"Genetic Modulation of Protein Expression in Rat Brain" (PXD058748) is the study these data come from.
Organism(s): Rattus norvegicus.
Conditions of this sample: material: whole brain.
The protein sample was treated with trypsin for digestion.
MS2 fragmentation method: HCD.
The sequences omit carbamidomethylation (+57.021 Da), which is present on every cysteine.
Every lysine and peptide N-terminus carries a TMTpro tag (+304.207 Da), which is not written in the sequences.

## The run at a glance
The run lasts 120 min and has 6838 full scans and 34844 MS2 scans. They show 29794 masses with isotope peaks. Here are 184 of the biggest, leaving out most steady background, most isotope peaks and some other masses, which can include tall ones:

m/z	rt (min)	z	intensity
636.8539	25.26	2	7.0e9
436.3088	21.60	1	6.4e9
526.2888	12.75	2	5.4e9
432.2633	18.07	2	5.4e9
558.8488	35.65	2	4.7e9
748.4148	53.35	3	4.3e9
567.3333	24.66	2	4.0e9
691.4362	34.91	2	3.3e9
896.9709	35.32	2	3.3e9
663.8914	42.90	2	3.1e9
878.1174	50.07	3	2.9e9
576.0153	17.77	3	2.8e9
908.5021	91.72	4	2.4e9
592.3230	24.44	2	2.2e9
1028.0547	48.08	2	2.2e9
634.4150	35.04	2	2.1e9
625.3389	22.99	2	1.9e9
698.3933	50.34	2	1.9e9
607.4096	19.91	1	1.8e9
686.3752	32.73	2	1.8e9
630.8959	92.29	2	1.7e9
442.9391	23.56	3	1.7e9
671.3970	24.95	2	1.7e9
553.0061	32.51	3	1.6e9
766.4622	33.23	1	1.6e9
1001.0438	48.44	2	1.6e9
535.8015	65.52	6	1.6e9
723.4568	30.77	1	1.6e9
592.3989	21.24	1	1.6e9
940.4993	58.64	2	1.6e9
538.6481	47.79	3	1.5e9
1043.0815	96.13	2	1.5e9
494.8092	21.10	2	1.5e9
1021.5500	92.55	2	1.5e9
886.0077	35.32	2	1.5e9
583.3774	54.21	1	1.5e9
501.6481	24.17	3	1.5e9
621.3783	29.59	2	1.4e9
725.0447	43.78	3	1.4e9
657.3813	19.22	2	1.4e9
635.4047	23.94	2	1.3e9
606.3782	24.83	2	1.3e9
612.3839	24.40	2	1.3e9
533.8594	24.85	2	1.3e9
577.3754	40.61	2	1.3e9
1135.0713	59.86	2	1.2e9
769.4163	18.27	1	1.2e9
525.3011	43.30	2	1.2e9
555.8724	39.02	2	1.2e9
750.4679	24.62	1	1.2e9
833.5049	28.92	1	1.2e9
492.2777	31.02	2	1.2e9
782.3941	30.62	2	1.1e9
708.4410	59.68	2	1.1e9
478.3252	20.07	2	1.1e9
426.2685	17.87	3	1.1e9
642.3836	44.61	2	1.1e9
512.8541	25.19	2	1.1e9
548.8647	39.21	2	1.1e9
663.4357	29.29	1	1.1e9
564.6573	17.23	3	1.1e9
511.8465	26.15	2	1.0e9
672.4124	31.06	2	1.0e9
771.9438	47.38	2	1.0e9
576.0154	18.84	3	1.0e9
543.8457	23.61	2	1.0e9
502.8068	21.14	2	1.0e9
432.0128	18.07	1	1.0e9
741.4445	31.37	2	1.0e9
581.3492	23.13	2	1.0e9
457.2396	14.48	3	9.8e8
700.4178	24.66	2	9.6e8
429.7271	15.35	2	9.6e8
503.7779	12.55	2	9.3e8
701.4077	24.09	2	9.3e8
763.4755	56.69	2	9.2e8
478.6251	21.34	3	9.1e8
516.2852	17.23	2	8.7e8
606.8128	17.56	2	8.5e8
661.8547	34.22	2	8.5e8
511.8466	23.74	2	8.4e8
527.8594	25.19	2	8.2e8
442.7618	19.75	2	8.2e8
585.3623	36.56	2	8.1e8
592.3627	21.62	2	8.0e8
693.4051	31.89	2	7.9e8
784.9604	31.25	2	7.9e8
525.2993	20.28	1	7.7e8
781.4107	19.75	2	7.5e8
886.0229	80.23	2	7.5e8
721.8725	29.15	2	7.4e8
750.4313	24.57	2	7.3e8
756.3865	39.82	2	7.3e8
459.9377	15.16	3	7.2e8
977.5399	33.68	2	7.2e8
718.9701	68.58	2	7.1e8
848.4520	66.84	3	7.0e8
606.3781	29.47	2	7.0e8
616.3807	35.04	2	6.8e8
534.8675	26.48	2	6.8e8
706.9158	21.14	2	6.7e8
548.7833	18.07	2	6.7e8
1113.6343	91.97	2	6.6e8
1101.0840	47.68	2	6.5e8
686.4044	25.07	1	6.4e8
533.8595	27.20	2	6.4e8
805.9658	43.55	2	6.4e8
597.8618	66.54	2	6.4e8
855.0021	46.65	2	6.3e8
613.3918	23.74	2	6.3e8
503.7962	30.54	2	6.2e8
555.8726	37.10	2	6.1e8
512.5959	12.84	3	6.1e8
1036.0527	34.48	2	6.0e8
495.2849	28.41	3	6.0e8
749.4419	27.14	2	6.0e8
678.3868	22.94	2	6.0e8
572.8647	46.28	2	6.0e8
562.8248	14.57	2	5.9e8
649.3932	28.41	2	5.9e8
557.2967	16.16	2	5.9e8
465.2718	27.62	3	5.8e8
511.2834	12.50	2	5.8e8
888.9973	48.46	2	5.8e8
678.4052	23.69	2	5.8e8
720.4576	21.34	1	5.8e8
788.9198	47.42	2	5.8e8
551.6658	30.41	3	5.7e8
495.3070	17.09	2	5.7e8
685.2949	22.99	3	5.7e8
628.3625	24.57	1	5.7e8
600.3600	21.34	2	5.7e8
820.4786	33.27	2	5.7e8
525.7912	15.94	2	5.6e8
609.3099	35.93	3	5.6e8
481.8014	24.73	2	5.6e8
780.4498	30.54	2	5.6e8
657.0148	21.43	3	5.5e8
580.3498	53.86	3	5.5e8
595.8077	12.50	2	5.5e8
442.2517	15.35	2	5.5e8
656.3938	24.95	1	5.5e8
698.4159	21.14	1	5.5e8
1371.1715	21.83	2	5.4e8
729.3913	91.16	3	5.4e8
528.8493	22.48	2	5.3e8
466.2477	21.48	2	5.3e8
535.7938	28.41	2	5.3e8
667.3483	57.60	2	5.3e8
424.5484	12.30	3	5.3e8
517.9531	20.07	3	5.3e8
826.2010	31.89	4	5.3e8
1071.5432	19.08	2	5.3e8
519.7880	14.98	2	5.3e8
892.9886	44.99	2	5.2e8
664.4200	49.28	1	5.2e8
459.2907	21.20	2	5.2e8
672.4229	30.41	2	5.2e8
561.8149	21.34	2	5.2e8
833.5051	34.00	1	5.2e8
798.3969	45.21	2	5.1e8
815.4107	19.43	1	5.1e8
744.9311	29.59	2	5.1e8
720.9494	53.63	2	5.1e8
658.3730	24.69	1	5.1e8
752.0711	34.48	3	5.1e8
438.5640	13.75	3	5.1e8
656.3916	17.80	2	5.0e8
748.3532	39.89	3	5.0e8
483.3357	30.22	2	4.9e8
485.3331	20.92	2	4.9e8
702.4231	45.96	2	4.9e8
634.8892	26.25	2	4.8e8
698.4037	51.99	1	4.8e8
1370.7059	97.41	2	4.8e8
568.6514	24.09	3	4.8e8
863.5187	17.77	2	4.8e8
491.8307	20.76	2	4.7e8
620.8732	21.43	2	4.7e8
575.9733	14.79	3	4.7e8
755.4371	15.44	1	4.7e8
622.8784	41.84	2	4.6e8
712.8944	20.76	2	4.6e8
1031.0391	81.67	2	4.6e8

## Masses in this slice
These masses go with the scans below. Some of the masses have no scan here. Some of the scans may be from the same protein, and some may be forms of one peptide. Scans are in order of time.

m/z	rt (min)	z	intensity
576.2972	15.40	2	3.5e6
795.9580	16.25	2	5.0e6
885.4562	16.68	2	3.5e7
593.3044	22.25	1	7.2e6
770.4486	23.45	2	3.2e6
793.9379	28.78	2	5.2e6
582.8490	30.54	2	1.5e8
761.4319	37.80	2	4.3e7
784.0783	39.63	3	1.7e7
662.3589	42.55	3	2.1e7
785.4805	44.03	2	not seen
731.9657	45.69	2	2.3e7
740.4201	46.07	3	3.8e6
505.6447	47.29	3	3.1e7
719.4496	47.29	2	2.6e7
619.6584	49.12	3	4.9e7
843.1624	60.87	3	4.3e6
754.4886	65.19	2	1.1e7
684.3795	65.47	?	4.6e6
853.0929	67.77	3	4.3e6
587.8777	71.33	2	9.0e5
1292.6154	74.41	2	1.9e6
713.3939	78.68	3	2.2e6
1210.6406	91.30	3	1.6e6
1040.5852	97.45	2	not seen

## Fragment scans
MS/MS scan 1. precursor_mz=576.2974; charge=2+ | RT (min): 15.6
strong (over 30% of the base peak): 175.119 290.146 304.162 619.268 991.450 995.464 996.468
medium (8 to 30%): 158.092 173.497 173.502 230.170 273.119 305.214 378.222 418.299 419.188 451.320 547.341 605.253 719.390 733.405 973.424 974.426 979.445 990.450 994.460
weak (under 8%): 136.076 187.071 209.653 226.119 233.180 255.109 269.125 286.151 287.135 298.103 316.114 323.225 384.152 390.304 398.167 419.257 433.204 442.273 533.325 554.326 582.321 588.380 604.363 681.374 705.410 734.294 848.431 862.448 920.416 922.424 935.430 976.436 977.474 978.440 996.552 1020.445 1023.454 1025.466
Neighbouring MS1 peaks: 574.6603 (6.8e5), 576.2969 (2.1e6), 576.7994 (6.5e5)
Proposed sequence: LDGEEER
Assignment confidence: moderate
Source protein: Zinc finger protein 37 (Zfp37, A0A8I6AAE9), if the peptide is right
Ion assignments:
175.119 y1
304.162 y2
433.204 y3
619.268 y5
734.294 y6
418.299 b1
533.325 b2
719.390 b4
848.431 b5
977.474 b6
158.092 y1-NH3
286.151 y2-H2O
287.135 y2-NH3
390.304 a1
298.103 int(GEE-H2O)
316.114 int(GEE)
305.214 tag ion

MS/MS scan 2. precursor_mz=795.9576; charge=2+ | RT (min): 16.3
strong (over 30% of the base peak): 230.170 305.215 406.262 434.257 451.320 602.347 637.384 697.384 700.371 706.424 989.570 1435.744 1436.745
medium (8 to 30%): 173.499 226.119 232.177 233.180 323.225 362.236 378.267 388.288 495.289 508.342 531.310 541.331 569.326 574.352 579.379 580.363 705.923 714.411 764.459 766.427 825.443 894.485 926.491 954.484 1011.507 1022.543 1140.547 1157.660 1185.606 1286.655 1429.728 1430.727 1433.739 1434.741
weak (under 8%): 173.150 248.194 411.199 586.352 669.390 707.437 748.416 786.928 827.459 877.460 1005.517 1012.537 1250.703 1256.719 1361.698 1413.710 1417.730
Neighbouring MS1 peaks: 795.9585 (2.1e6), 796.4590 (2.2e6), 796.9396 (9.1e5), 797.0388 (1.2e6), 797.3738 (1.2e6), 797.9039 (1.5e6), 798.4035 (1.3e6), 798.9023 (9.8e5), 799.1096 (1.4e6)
Proposed sequence: EPAPQGQAGK
Assignment confidence: very high
Source protein: ATP-binding cassette sub-family C member 8 (Abcc8, Q09429)
Ion assignments:
451.320 y1
508.342 y2
579.379 y3
707.437 y4
764.459 y5
989.570 y7
495.289 y7++
1157.660 y9
434.257 b1
531.310 b2
602.347 b3
827.459 b5
1012.537 b7
406.262 a1
574.352 a3
411.199 int(PQGQ)
305.215 tag ion
Likely interfering peptide: TYQQEGEK (2+), giving b2 569.326, y2 580.363, y3 637.384, b3 697.384, y4 766.427, b4 825.443, y5 894.485, b5 954.484, b6 1011.507, y6 1022.543, b7 1140.547, y7 1185.606

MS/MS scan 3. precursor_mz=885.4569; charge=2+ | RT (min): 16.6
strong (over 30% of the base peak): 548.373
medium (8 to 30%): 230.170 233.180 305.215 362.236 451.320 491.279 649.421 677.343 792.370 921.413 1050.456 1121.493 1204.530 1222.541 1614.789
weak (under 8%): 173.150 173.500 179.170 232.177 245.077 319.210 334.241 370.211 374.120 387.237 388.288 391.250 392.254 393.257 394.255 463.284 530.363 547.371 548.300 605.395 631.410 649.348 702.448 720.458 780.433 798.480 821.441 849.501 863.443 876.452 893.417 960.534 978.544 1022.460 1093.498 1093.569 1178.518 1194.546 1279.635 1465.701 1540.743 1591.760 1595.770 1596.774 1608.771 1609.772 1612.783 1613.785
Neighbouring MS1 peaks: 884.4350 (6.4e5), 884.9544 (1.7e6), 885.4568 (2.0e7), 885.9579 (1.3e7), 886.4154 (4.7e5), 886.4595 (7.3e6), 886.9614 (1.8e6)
Proposed sequence: GEGEDEEATPK
Assignment confidence: very high
Source protein: Reticulon (Rtn1, M0R608)
Ion assignments:
451.320 y1
548.373 y2
649.421 y3
720.458 y4
849.501 y5
978.544 y6
1093.569 y7
1279.635 y9
362.236 b1
491.279 b2
548.300 b3
677.343 b4
792.370 b5
921.413 b6
1050.456 b7
1121.493 b8
1222.541 b9
530.363 y2-H2O
631.410 y3-H2O
702.448 y4-H2O
960.534 y6-H2O
1204.530 b9-H2O
334.241 a1
463.284 a2
649.348 a4
893.417 a6
1022.460 a7
1093.498 a8
1194.546 a9
876.452 p-H2O++
245.077 int(ED)
374.120 int(EDE)
305.215 tag ion

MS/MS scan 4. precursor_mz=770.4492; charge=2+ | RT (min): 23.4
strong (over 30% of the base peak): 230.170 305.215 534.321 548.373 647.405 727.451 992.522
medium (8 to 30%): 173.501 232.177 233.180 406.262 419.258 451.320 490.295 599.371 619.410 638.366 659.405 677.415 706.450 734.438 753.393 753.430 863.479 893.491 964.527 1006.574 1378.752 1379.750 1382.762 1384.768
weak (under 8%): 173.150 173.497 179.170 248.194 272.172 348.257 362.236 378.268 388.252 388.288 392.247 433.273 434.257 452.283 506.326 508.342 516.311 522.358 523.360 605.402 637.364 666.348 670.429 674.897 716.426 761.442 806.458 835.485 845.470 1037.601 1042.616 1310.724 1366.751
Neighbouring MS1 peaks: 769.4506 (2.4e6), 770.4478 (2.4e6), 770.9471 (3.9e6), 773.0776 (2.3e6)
Proposed sequence: TQISEEPK
Assignment confidence: very high
Source protein: Centrosome and spindle pole associated protein 1 (Cspp1, F1LPI1)
Ion assignments:
451.320 y1
548.373 y2
677.415 y3
806.458 y4
893.491 y5
1006.574 y6
406.262 b1
534.321 b2
647.405 b3
734.438 b4
863.479 b5
992.522 b6
659.405 y3-H2O
516.311 b2-H2O
716.426 b4-H2O
845.470 b5-H2O
378.268 a1
506.326 a2
619.410 a3
835.485 a5
964.527 a6
761.442 p-H2O++
305.215 tag ion

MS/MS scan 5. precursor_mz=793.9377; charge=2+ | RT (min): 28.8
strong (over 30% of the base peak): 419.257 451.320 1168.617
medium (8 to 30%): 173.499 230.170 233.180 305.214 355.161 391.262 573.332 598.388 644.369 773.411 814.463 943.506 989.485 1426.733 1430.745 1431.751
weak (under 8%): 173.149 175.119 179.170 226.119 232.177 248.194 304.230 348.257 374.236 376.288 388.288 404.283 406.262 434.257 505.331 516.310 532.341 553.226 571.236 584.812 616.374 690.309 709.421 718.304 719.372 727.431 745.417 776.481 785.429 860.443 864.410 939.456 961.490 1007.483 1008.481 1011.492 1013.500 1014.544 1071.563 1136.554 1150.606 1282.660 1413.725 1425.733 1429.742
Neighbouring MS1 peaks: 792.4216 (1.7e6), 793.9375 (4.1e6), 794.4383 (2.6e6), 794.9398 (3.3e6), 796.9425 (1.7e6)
Proposed sequence: NPGAESEFK
Assignment confidence: very high
Source protein: Vacuolar protein sorting 13 homolog C (Vps13c, A0A8I5ZMR7)
Ion assignments:
451.320 y1
598.388 y2
727.431 y3
814.463 y4
943.506 y5
1014.544 y6
1071.563 y7
1168.617 y8
584.812 y8++
419.257 b1
516.310 b2
573.332 b3
644.369 b4
773.411 b5
860.443 b6
989.485 b7
1136.554 b8
709.421 y3-H2O
1150.606 y8-H2O
391.262 a1
616.374 a4
745.417 a5
961.490 a7
785.429 p-NH3++
226.119 int(PGA)
355.161 int(PGAE)
571.236 int(PGAESE)
305.214 tag ion

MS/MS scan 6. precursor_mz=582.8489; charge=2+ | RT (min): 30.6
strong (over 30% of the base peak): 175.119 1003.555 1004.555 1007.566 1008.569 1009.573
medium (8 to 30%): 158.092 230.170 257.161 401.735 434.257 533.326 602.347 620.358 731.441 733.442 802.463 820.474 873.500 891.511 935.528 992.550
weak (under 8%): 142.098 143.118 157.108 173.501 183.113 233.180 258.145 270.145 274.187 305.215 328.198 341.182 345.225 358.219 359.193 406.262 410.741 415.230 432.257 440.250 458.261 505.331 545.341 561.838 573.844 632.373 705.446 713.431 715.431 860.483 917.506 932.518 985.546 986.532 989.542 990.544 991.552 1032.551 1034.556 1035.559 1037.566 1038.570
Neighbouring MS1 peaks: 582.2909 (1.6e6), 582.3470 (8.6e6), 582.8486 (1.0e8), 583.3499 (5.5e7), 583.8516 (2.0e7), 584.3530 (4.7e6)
Proposed sequence: EVSLSLGR
Assignment confidence: low
Ion assignments:
175.119 y1
345.225 y3
432.257 y4
545.341 y5
632.373 y6
731.441 y7
434.257 b1
533.326 b2
620.358 b3
733.442 b4
820.474 b5
157.108 y1-H2O
158.092 y1-NH3
328.198 y3-NH3
415.230 y4-NH3
713.431 y7-H2O
602.347 b3-H2O
715.431 b4-H2O
802.463 b5-H2O
406.262 a1
505.331 a2
705.446 a4
573.844 p-H2O++
258.145 int(SLG)
305.215 tag ion

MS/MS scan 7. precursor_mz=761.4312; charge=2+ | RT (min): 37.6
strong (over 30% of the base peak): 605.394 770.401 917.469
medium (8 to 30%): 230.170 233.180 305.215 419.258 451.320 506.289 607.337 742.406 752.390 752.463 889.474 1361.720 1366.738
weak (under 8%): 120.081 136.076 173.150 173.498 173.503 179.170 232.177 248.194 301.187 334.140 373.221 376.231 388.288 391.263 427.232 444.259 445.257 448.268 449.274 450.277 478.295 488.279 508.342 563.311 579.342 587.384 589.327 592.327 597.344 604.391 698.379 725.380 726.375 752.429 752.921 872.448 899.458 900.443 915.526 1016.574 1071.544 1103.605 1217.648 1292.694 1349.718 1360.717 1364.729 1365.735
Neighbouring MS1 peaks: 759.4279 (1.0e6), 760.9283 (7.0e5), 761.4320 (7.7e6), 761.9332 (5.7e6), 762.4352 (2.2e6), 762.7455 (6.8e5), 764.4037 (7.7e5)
Proposed sequence: NSTYFPGK
Assignment confidence: very high
Source protein: Band 3 anion transport protein (Slc4a1, P23562)
Ion assignments:
451.320 y1
508.342 y2
605.394 y3
752.463 y4
915.526 y5
1016.574 y6
1103.605 y7
419.258 b1
506.289 b2
607.337 b3
770.401 b4
917.469 b5
1071.544 b7
587.384 y3-H2O
488.279 b2-H2O
589.327 b3-H2O
752.390 b4-H2O
899.458 b5-H2O
900.443 b5-NH3
391.263 a1
478.295 a2
579.342 a3
742.406 a4
889.474 a5
752.429 p-H2O++
752.921 p-NH3++
120.081 Imm-F
136.076 Imm-Y
305.215 tag ion

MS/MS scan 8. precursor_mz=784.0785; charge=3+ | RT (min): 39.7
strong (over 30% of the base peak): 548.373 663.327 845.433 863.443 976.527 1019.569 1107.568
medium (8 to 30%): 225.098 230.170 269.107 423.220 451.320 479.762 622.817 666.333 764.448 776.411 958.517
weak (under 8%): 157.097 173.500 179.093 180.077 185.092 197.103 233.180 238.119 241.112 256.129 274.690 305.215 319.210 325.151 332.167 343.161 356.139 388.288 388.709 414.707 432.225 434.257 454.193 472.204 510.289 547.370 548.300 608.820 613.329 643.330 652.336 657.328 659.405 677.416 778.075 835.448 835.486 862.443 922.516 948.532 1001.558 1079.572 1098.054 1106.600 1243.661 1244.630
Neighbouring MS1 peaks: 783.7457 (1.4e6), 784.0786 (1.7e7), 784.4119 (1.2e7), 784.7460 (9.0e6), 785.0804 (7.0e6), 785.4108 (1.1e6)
Proposed sequence: ENDLSIMHSPSASEPK
Assignment confidence: very high
Source protein: RCG46046 (Astn1, A6ID38)
Ion assignments:
451.320 y1
548.373 y2
274.690 y2++
677.416 y3
764.448 y4
835.486 y5
922.516 y6
1019.569 y7
510.289 y7++
1106.600 y8
1243.661 y9
434.257 b1
548.300 b2
663.327 b3
776.411 b4
863.443 b5
976.527 b6
1107.568 b7
1244.630 b8
622.817 b8++
666.333 b9++
659.405 y3-H2O
1001.558 y7-H2O
613.329 y9-H2O++
835.448 y13-H2O++
845.433 b5-H2O
958.517 b6-H2O
657.328 b9-H2O++
948.532 a6
1079.572 a7
778.075 p-H2O+++
157.097 int(SP-CO)
185.092 int(SP)
197.103 int(HS-CO)
225.098 int(HS)
238.119 int(PSA-H2O)
241.112 int(MH-CO)
256.129 int(PSA)
269.107 int(MH)
343.161 int(NDL)
356.139 int(MHS)
472.204 int(PSASE)
305.215 tag ion

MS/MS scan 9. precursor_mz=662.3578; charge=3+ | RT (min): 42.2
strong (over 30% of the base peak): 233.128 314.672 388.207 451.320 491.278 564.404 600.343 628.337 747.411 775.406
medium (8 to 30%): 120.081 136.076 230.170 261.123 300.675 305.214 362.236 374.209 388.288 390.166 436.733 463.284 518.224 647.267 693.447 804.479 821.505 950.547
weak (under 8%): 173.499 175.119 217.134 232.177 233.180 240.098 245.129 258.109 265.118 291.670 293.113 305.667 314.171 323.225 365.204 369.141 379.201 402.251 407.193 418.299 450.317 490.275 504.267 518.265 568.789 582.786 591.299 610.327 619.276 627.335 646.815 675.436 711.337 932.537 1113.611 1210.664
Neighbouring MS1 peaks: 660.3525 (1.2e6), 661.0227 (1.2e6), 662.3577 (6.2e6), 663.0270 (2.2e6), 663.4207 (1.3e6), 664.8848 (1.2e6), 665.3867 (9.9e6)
Proposed sequence: GEHFPYEQEIK
Assignment confidence: very high
Source protein: Ryanodine receptor 2 (Ryr2, B0LPN4)
Ion assignments:
451.320 y1
564.404 y2
693.447 y3
821.505 y4
950.547 y5
1113.611 y6
1210.664 y7
362.236 b1
491.278 b2
628.337 b3
314.672 b3++
775.406 b4
388.207 b4++
436.733 b5++
518.265 b6++
582.786 b7++
646.815 b8++
711.337 b9++
675.436 y3-H2O
804.479 y4-NH3
402.251 y4-H2O++
932.537 y5-H2O
610.327 b3-H2O
305.667 b3-H2O++
379.201 b4-H2O++
463.284 a2
600.343 a3
747.411 a4
217.134 int(FP-CO)
233.128 int(PY-CO)
240.098 int(EQ-H2O)
245.129 int(FP)
258.109 int(EQ)
261.123 int(PY)
265.118 int(YE-CO)
293.113 int(YE)
390.166 int(PYE)
518.224 int(PYEQ)
647.267 int(PYEQE)
120.081 Imm-F
136.076 Imm-Y
305.214 tag ion

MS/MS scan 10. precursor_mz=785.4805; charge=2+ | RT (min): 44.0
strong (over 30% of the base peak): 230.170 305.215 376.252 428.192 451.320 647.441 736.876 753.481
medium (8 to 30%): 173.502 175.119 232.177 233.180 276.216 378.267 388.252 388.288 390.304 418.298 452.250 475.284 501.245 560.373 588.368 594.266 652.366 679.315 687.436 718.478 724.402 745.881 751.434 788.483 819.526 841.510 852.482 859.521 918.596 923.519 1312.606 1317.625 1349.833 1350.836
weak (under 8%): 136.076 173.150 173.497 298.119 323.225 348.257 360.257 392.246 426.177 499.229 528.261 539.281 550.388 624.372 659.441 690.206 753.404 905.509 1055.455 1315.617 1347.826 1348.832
Proposed sequence: M[Oxidation]SLVTAPVK
Assignment confidence: very high
Source protein: Reticulon (Rtn1, M0R608)
Ion assignments:
451.320 y1
550.388 y2
647.441 y3
718.478 y4
819.526 y5
918.596 y6
452.250 b1
539.281 b2
652.366 b3
751.434 b4
852.482 b5
923.519 b6
475.284 b2-CH4SO
588.368 b3-CH4SO
687.436 b4-CH4SO
788.483 b5-CH4SO
859.521 b6-CH4SO
905.509 b6-H2O
624.372 a3
753.481 p-CH4SO++
305.215 tag ion

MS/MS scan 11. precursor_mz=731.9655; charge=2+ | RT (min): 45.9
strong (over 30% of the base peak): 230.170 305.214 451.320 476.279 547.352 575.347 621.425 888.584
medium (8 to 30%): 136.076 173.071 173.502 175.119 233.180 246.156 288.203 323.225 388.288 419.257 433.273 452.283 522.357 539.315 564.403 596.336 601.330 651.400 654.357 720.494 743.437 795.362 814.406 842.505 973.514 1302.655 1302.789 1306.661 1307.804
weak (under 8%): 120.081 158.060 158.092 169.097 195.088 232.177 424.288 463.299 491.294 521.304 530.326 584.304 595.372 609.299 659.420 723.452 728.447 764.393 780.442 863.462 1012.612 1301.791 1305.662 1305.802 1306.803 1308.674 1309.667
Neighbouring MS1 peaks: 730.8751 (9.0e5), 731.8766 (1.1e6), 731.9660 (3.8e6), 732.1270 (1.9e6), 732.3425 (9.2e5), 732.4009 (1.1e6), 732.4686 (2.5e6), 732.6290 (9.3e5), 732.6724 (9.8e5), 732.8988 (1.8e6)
Proposed sequence: NGVPAVGLK
Assignment confidence: very high
Source protein: Coatomer subunit alpha (Copa, G3V6T1)
Ion assignments:
451.320 y1
564.403 y2
621.425 y3
720.494 y4
888.584 y6
419.257 b1
476.279 b2
575.347 b3
743.437 b5
842.505 b6
1012.612 b8
547.352 a3
723.452 p-NH3++
169.097 int(PA)
305.214 tag ion
Likely interfering peptide: ADCLVPSEIR (2+), giving y1 175.119, y2 288.203, y5 601.330, b4 764.393, b5 863.462, y8 973.514

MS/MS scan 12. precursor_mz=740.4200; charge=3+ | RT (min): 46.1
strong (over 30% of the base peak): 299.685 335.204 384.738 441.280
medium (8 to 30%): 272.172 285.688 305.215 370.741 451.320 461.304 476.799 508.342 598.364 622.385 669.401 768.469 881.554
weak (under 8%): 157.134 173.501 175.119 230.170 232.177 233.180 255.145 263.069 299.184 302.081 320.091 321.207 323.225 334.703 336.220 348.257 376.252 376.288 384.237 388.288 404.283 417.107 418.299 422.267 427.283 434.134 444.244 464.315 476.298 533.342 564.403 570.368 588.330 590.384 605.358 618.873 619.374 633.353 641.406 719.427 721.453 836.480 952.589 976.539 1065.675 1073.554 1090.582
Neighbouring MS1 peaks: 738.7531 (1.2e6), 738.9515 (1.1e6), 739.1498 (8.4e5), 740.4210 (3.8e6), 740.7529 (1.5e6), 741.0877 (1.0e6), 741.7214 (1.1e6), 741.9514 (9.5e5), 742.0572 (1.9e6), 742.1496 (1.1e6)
Proposed sequence: VGHAVLAINGM[Oxidation]DVNGK
Assignment confidence: very high
Source protein: Trafficking protein particle complex subunit 4 (Trappc4, Q69BT7)
Ion assignments:
451.320 y1
508.342 y2
622.385 y3
721.453 y4
836.480 y5
404.283 b1
461.304 b2
598.364 b3
299.685 b3++
669.401 b4
335.204 b4++
768.469 b5
384.738 b5++
881.554 b6
441.280 b6++
952.589 b7
476.799 b7++
1065.675 b8
533.342 b8++
618.873 b10++
605.358 y3-NH3
976.539 y7-CH4SO
1090.582 y8-CH4SO
376.288 a1
570.368 a3
641.406 a4
263.069 int(M[Oxidation]D)
320.091 int(GM[Oxidation]D)
434.134 int(NGM[Oxidation]D)
305.215 tag ion
619.374 b10++ iso1

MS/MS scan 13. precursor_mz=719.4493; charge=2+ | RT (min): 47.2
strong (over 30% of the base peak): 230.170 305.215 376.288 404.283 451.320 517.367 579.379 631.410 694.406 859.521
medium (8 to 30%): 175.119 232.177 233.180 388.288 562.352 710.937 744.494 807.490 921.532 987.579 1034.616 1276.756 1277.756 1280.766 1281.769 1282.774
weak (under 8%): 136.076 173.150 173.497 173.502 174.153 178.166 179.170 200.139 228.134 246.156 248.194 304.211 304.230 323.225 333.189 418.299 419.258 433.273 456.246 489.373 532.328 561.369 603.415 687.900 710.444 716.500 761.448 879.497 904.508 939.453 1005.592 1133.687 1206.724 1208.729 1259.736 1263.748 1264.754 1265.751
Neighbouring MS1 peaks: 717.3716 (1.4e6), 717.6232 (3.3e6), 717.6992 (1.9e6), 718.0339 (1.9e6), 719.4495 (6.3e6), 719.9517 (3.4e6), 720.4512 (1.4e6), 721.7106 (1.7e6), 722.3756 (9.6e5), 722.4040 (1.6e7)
Proposed sequence: VLNIDQK
Assignment confidence: very high
Source protein: Protein archease (Zbtb8os, A0ABK0LUJ7)
Ion assignments:
451.320 y1
579.379 y2
694.406 y3
807.490 y4
921.532 y5
1034.616 y6
404.283 b1
517.367 b2
631.410 b3
744.494 b4
859.521 b5
987.579 b6
561.369 y2-H2O
562.352 y2-NH3
904.508 y5-NH3
376.288 a1
489.373 a2
603.415 a3
716.500 a4
710.444 p-H2O++
710.937 p-NH3++
200.139 int(LN-CO)
228.134 int(LN)
456.246 int(LNID)
305.215 tag ion

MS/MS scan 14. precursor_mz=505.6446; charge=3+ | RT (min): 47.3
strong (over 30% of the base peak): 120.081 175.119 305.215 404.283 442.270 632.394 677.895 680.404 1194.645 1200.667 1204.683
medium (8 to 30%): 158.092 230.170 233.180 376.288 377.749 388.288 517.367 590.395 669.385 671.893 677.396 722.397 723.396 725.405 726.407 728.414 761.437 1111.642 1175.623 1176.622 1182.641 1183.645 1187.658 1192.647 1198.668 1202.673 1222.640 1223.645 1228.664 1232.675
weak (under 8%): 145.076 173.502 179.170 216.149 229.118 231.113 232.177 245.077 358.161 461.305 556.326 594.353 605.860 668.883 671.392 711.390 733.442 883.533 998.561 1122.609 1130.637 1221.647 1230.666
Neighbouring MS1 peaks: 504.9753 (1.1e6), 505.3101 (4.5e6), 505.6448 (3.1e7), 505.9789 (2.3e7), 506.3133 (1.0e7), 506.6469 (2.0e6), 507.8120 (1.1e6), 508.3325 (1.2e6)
Proposed sequence: VLDTIM[Oxidation]AK
Assignment confidence: low
Source protein: Poly [ADP-ribose] polymerase (Parp14, F1LZ05), if the peptide is right
Ion assignments:
669.385 y3
883.533 y5
442.270 y5++
998.561 y6
1111.642 y7
556.326 y7++
404.283 b1
517.367 b2
632.394 b3
733.442 b4
376.288 a1
305.215 tag ion

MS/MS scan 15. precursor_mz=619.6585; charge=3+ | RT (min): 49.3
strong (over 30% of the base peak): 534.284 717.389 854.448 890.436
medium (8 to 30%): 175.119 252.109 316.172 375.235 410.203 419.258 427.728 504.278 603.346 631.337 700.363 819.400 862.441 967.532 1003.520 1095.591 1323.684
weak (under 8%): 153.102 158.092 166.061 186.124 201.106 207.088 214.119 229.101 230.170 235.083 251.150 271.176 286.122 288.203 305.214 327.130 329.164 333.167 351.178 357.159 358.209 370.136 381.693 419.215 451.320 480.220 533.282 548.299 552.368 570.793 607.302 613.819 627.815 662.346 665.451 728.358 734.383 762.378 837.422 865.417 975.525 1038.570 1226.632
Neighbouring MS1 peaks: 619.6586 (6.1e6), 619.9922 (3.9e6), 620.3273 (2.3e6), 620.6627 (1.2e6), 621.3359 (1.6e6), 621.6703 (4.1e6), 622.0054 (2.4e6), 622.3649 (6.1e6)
Proposed sequence: NDPMGAIHNVESLR
Assignment confidence: very high
Source protein: Mitochondrial chaperone BCS1 (Bcs1l, A6JVV4)
Ion assignments:
175.119 y1
288.203 y2
375.235 y3
504.278 y4
603.346 y5
717.389 y6
854.448 y7
427.728 y7++
967.532 y8
1038.570 y9
1095.591 y10
548.299 y10++
1226.632 y11
613.819 y11++
1323.684 y12
662.346 y12++
419.258 b1
534.284 b2
631.337 b3
762.378 b4
819.400 b5
890.436 b6
1003.520 b7
570.793 b8++
627.815 b9++
158.092 y1-NH3
271.176 y2-NH3
358.209 y3-NH3
700.363 y6-NH3
837.422 y7-NH3
419.215 y7-NH3++
734.383 a4
862.441 a6
975.525 a7
186.124 int(NV-CO)
201.106 int(PM-CO)
214.119 int(NV)
229.101 int(PM)
251.150 int(IH)
252.109 int(HN)
286.122 int(PMG)
351.178 int(HNV)
357.159 int(PMGA)
480.220 int(HNVE)
607.302 int(PMGAIH)
305.214 tag ion

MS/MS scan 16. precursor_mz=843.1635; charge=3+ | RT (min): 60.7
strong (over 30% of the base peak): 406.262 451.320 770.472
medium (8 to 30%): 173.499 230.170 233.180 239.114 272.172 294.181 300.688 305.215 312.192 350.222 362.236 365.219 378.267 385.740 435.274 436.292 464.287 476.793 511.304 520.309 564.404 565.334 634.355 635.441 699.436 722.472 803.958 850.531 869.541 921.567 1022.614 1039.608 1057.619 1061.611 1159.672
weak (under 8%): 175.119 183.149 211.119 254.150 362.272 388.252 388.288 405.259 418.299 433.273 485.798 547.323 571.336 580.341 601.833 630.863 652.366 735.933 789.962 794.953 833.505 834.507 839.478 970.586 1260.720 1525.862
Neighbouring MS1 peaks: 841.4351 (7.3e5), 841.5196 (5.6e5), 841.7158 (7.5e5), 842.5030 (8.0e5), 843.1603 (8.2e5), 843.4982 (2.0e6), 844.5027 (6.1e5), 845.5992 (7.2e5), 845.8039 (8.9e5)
Proposed sequence: TPPVAVTSPITHTAQSALK
Assignment confidence: very high
Source protein: Neuron navigator 1 (Nav1, D4A5I4)
Ion assignments:
451.320 y1
564.404 y2
635.441 y3
722.472 y4
850.531 y5
921.567 y6
1022.614 y7
1159.672 y8
580.341 y8++
1260.720 y9
630.863 y9++
735.933 y11++
1061.611 y18++
406.262 b1
699.436 b4
770.472 b5
869.541 b6
970.586 b7
1057.619 b8
803.958 b13++
839.478 b14++
833.505 y5-NH3
571.336 y8-H2O++
1039.608 b8-H2O
794.953 b13-H2O++
378.267 a1
211.119 int(TH-CO)
239.114 int(TH)
294.181 int(PPV)
312.192 int(PIT)
365.219 int(PPVA)
464.287 int(PPVAV)
565.334 int(PPVAVT)
305.215 tag ion

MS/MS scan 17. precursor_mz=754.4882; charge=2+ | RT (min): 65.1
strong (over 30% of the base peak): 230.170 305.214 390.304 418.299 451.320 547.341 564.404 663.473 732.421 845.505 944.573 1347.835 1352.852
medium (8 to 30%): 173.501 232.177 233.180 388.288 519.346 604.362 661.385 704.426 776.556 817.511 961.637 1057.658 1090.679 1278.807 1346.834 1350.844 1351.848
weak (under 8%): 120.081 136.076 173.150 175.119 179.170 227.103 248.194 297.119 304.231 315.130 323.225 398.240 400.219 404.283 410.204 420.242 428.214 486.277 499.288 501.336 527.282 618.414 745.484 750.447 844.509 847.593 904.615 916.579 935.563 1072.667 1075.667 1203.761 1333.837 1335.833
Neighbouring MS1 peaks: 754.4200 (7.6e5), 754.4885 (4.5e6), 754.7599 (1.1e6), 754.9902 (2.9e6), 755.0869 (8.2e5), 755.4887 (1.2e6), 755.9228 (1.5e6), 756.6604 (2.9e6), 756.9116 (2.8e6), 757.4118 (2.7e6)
Proposed sequence: IEGGALVLK
Assignment confidence: very high
Source protein: TEN1 subunit of CST complex (Ten1, A0ABK0LG84)
Ion assignments:
451.320 y1
564.404 y2
663.473 y3
776.556 y4
847.593 y5
904.615 y6
961.637 y7
1090.679 y8
418.299 b1
547.341 b2
604.362 b3
661.385 b4
732.421 b5
845.505 b6
944.573 b7
1057.658 b8
1072.667 y8-H2O
390.304 a1
519.346 a2
704.426 a5
817.511 a6
916.579 a7
745.484 p-H2O++
315.130 int(EGGA)
305.214 tag ion

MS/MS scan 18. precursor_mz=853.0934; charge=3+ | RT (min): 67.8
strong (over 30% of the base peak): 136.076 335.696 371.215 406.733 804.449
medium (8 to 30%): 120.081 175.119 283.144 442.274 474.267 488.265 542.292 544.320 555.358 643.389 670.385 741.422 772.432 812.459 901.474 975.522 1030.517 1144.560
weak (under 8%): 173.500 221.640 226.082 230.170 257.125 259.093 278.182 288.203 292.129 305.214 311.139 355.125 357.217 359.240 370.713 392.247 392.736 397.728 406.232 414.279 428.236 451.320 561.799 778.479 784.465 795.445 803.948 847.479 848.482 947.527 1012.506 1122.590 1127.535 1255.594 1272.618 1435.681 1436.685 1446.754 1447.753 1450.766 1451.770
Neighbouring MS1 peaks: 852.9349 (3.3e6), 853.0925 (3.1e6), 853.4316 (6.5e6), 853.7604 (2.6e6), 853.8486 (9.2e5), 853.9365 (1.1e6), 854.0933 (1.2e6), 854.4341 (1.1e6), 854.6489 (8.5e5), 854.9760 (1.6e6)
Proposed sequence: HIDAAYFYQNEEEVGQALR
Assignment confidence: very high
Source protein: Aldo-keto reductase family 1 member C15 (Akr1c15, D3ZF77)
Ion assignments:
175.119 y1
288.203 y2
359.240 y3
544.320 y5
643.389 y6
772.432 y7
901.474 y8
1030.517 y9
1144.560 y10
1272.618 y11
1435.681 y12
442.274 b1
221.640 b1++
555.358 b2
278.182 b2++
670.385 b3
335.696 b3++
741.422 b4
371.215 b4++
812.459 b5
406.733 b5++
975.522 b6
488.265 b6++
1122.590 b7
561.799 b7++
1012.506 y9-H2O
1127.535 y10-NH3
1255.594 y11-NH3
397.728 b5-H2O++
414.279 a1
784.465 a5
947.527 a6
257.125 int(GQA)
259.093 int(EE)
283.144 int(YF-CO)
292.129 int(YQ)
311.139 int(YF)
120.081 Imm-F
136.076 Imm-Y
305.214 tag ion
1436.685 y12 iso1

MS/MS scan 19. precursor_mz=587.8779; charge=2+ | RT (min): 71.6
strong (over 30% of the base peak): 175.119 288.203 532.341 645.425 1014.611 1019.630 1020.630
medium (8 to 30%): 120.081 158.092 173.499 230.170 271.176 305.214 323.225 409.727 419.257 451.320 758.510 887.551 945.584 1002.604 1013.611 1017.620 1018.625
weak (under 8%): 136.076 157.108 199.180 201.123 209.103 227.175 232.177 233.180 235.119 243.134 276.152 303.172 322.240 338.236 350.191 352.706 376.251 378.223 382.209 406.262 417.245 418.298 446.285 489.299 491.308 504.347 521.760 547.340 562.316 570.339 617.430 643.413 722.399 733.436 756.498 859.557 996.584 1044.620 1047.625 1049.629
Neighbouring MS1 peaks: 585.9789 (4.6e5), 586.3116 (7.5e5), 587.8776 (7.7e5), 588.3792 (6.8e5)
Proposed sequence: LNLIEIR
Assignment confidence: moderate
Source protein: C2 calcium dependent domain containing 6 (C2cd6, A0A8I6G3E6), if the peptide is right
Ion assignments:
175.119 y1
288.203 y2
417.245 y3
643.413 y5
418.298 b1
532.341 b2
645.425 b3
758.510 b4
887.551 b5
157.108 y1-H2O
158.092 y1-NH3
271.176 y2-NH3
504.347 a2
617.430 a3
859.557 a5
305.214 tag ion

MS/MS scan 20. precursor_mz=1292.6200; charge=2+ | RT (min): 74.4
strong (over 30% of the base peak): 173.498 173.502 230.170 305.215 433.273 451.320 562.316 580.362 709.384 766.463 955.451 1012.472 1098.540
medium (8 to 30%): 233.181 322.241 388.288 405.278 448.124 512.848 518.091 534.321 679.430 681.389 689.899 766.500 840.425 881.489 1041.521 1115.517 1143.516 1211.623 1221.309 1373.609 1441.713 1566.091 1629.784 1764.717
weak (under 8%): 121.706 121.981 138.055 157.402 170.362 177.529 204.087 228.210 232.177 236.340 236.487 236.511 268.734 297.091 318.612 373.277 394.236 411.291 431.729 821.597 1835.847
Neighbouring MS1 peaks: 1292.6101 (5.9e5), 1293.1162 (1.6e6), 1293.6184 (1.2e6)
Proposed sequence: QEFMDGMTELGCDSVEK
Assignment confidence: very high
Source protein: DCN1-like protein (Dcun1d1, A0A8I5ZYZ4)
Ion assignments:
451.320 y1
580.362 y2
679.430 y3
766.463 y4
881.489 y5
1041.521 y6
1098.540 y7
1211.623 y8
1441.713 y10
1629.784 y12
433.273 b1
562.316 b2
709.384 b3
840.425 b4
955.451 b5
1012.472 b6
1143.516 b7
1373.609 b9
405.278 a1
534.321 a2
681.389 a3
1115.517 a7
305.215 tag ion

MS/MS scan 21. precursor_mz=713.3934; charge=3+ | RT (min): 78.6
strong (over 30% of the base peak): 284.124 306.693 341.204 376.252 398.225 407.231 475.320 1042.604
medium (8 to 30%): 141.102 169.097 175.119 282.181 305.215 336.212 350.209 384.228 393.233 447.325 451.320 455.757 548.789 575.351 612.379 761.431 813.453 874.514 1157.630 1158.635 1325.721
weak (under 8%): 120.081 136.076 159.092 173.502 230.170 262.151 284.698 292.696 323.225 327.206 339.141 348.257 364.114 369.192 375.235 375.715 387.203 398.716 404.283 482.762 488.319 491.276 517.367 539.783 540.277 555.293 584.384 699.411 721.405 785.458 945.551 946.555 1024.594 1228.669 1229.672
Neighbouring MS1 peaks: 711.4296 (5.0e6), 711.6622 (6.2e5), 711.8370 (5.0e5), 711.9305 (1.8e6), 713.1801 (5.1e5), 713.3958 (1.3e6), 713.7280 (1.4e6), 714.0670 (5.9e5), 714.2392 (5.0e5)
Proposed sequence: AVHSNPADPALWSLLSR
Assignment confidence: very high
Source protein: SKI3 subunit of superkiller complex (Skic3, D3ZL50)
Ion assignments:
175.119 y1
262.151 y2
375.235 y3
488.319 y4
575.351 y5
761.431 y6
874.514 y7
945.551 y8
1042.604 y9
1157.630 y10
1228.669 y11
1325.721 y12
555.293 y15+++
376.252 b1
475.320 b2
612.379 b3
306.693 b3++
699.411 b4
350.209 b4++
813.453 b5
407.231 b5++
455.757 b6++
491.276 b7++
548.789 b8++
1024.594 y9-H2O
341.204 b4-H2O++
398.225 b5-H2O++
398.716 b5-NH3++
482.762 b7-NH3++
539.783 b8-H2O++
540.277 b8-NH3++
348.257 a1
447.325 a2
584.384 a3
785.458 a5
141.102 int(PA-CO)
169.097 int(PA)
282.181 int(PAL)
284.124 int(PAD)
339.141 int(HSN)
369.192 int(LWS-H2O)
387.203 int(LWS)
159.092 Imm-W
305.215 tag ion
946.555 y8 iso1
1158.635 y10 iso1
1229.672 y11 iso1

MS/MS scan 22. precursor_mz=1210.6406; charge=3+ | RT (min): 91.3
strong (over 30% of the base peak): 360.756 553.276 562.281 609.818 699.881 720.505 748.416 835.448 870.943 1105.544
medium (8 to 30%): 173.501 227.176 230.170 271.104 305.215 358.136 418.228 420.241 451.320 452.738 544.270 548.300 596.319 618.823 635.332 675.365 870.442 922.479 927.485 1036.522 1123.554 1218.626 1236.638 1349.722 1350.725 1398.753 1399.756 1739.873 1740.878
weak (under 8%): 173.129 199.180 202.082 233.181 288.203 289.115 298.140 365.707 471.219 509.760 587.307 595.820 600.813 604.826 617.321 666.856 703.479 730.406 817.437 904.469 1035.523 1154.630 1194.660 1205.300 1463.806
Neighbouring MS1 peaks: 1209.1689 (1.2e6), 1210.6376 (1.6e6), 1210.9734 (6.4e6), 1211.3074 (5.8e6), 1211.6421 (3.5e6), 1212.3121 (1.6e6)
Proposed sequence: DQSLSSNSILLVSELPEDGFTEEDIRK
Assignment confidence: very high
Source protein: Zinc finger protein 638 (Zfp638, A0ABK0LYF2)
Ion assignments:
451.320 y1
720.505 y3
360.756 y3++
1194.660 y7
1398.753 y9
699.881 y9++
1739.873 y12
870.442 y12++
420.241 b1
548.300 b2
635.332 b3
748.416 b4
835.448 b5
922.479 b6
1036.522 b7
1123.554 b8
1236.638 b9
1349.722 b10
703.479 y3-NH3
617.321 b3-H2O
730.406 b4-H2O
817.437 b5-H2O
904.469 b6-H2O
1105.544 b8-H2O
1218.626 b9-H2O
199.180 int(IL-CO)
202.082 int(SN)
227.176 int(IL)
271.104 int(SSN-H2O)
289.115 int(SSN)
305.215 tag ion
870.943 y12++ iso1
1350.725 b10 iso1
1399.756 y9 iso1
1740.878 y12 iso1

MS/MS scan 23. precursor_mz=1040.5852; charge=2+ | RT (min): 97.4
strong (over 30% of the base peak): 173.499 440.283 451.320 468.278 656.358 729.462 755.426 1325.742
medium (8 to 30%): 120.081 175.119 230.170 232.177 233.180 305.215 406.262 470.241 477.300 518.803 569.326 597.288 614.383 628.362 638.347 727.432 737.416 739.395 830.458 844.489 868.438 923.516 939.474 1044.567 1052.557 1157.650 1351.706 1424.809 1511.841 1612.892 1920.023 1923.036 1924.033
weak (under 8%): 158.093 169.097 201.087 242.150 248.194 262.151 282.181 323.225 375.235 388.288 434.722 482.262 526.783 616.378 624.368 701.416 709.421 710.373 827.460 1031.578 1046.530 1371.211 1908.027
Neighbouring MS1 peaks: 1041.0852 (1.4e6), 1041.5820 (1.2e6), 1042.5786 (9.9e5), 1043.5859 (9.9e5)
Proposed sequence: YTSVPALAEDILQLSR
Assignment confidence: very high
Source protein: Mitoguardin 2 (Miga2, A6JTY1)
Ion assignments:
175.119 y1
262.151 y2
375.235 y3
616.378 y5
729.462 y6
844.489 y7
1044.567 y9
1157.650 y10
1325.742 y12
1424.809 y13
1511.841 y14
1612.892 y15
468.278 b1
569.326 b2
656.358 b3
755.426 b4
923.516 b6
1351.706 b10
158.093 y1-NH3
827.460 y7-NH3
638.347 b3-H2O
737.416 b4-H2O
440.283 a1
628.362 a3
727.432 a4
1031.578 p-H2O++
169.097 int(PA)
201.087 int(AE)
242.150 int(LQ)
282.181 int(PAL)
482.262 int(PALAE)
597.288 int(PALAED)
305.215 tag ion

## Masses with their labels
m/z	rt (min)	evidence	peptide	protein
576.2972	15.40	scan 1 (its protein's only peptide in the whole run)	LDGEEER (uncertain)	Zfp37, if the peptide is right (rests on one peptide)
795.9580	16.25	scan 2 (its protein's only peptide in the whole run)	EPAPQGQAGK	Abcc8 (rests on one peptide)
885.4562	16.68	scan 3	GEGEDEEATPK	Rtn1
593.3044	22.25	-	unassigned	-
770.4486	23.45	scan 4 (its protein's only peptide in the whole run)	TQISEEPK	Cspp1 (rests on one peptide)
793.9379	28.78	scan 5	NPGAESEFK	Vps13c
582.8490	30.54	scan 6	EVSLSLGR (uncertain)	-
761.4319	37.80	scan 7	NSTYFPGK	Slc4a1
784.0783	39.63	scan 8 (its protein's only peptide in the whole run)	ENDLSIMHSPSASEPK	Astn1 (rests on one peptide)
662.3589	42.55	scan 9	GEHFPYEQEIK	Ryr2
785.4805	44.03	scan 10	M[Oxidation]SLVTAPVK	Rtn1
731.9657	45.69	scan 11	NGVPAVGLK	Copa
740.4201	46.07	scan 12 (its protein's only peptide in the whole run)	VGHAVLAINGM[Oxidation]DVNGK	Trappc4 (rests on one peptide)
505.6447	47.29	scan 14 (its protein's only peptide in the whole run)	VLDTIM[Oxidation]AK (only a guess)	Parp14, if the peptide is right (rests on one peptide)
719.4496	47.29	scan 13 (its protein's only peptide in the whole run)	VLNIDQK	Zbtb8os (rests on one peptide)
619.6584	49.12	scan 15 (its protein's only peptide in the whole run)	NDPMGAIHNVESLR	Bcs1l (rests on one peptide)
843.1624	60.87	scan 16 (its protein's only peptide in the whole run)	TPPVAVTSPITHTAQSALK	Nav1 (rests on one peptide)
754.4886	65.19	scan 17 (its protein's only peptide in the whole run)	IEGGALVLK	Ten1 (rests on one peptide)
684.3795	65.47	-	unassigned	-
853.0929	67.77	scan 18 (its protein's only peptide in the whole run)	HIDAAYFYQNEEEVGQALR	Akr1c15 (rests on one peptide)
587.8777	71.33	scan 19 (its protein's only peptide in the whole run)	LNLIEIR (uncertain)	C2cd6, if the peptide is right (rests on one peptide)
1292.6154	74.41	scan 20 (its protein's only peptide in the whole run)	QEFMDGMTELGCDSVEK	Dcun1d1 (rests on one peptide)
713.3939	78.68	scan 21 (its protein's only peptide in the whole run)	AVHSNPADPALWSLLSR	Skic3 (rests on one peptide)
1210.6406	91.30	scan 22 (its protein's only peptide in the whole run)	DQSLSSNSILLVSELPEDGFTEEDIRK	Zfp638 (rests on one peptide)
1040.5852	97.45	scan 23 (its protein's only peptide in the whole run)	YTSVPALAEDILQLSR	Miga2 (rests on one peptide)

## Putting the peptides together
- Scans 3 and 10: 2 peptides of Reticulon (Rtn1, M0R608). These scans cover residues 26-36 and 274-282 of its 779 residues.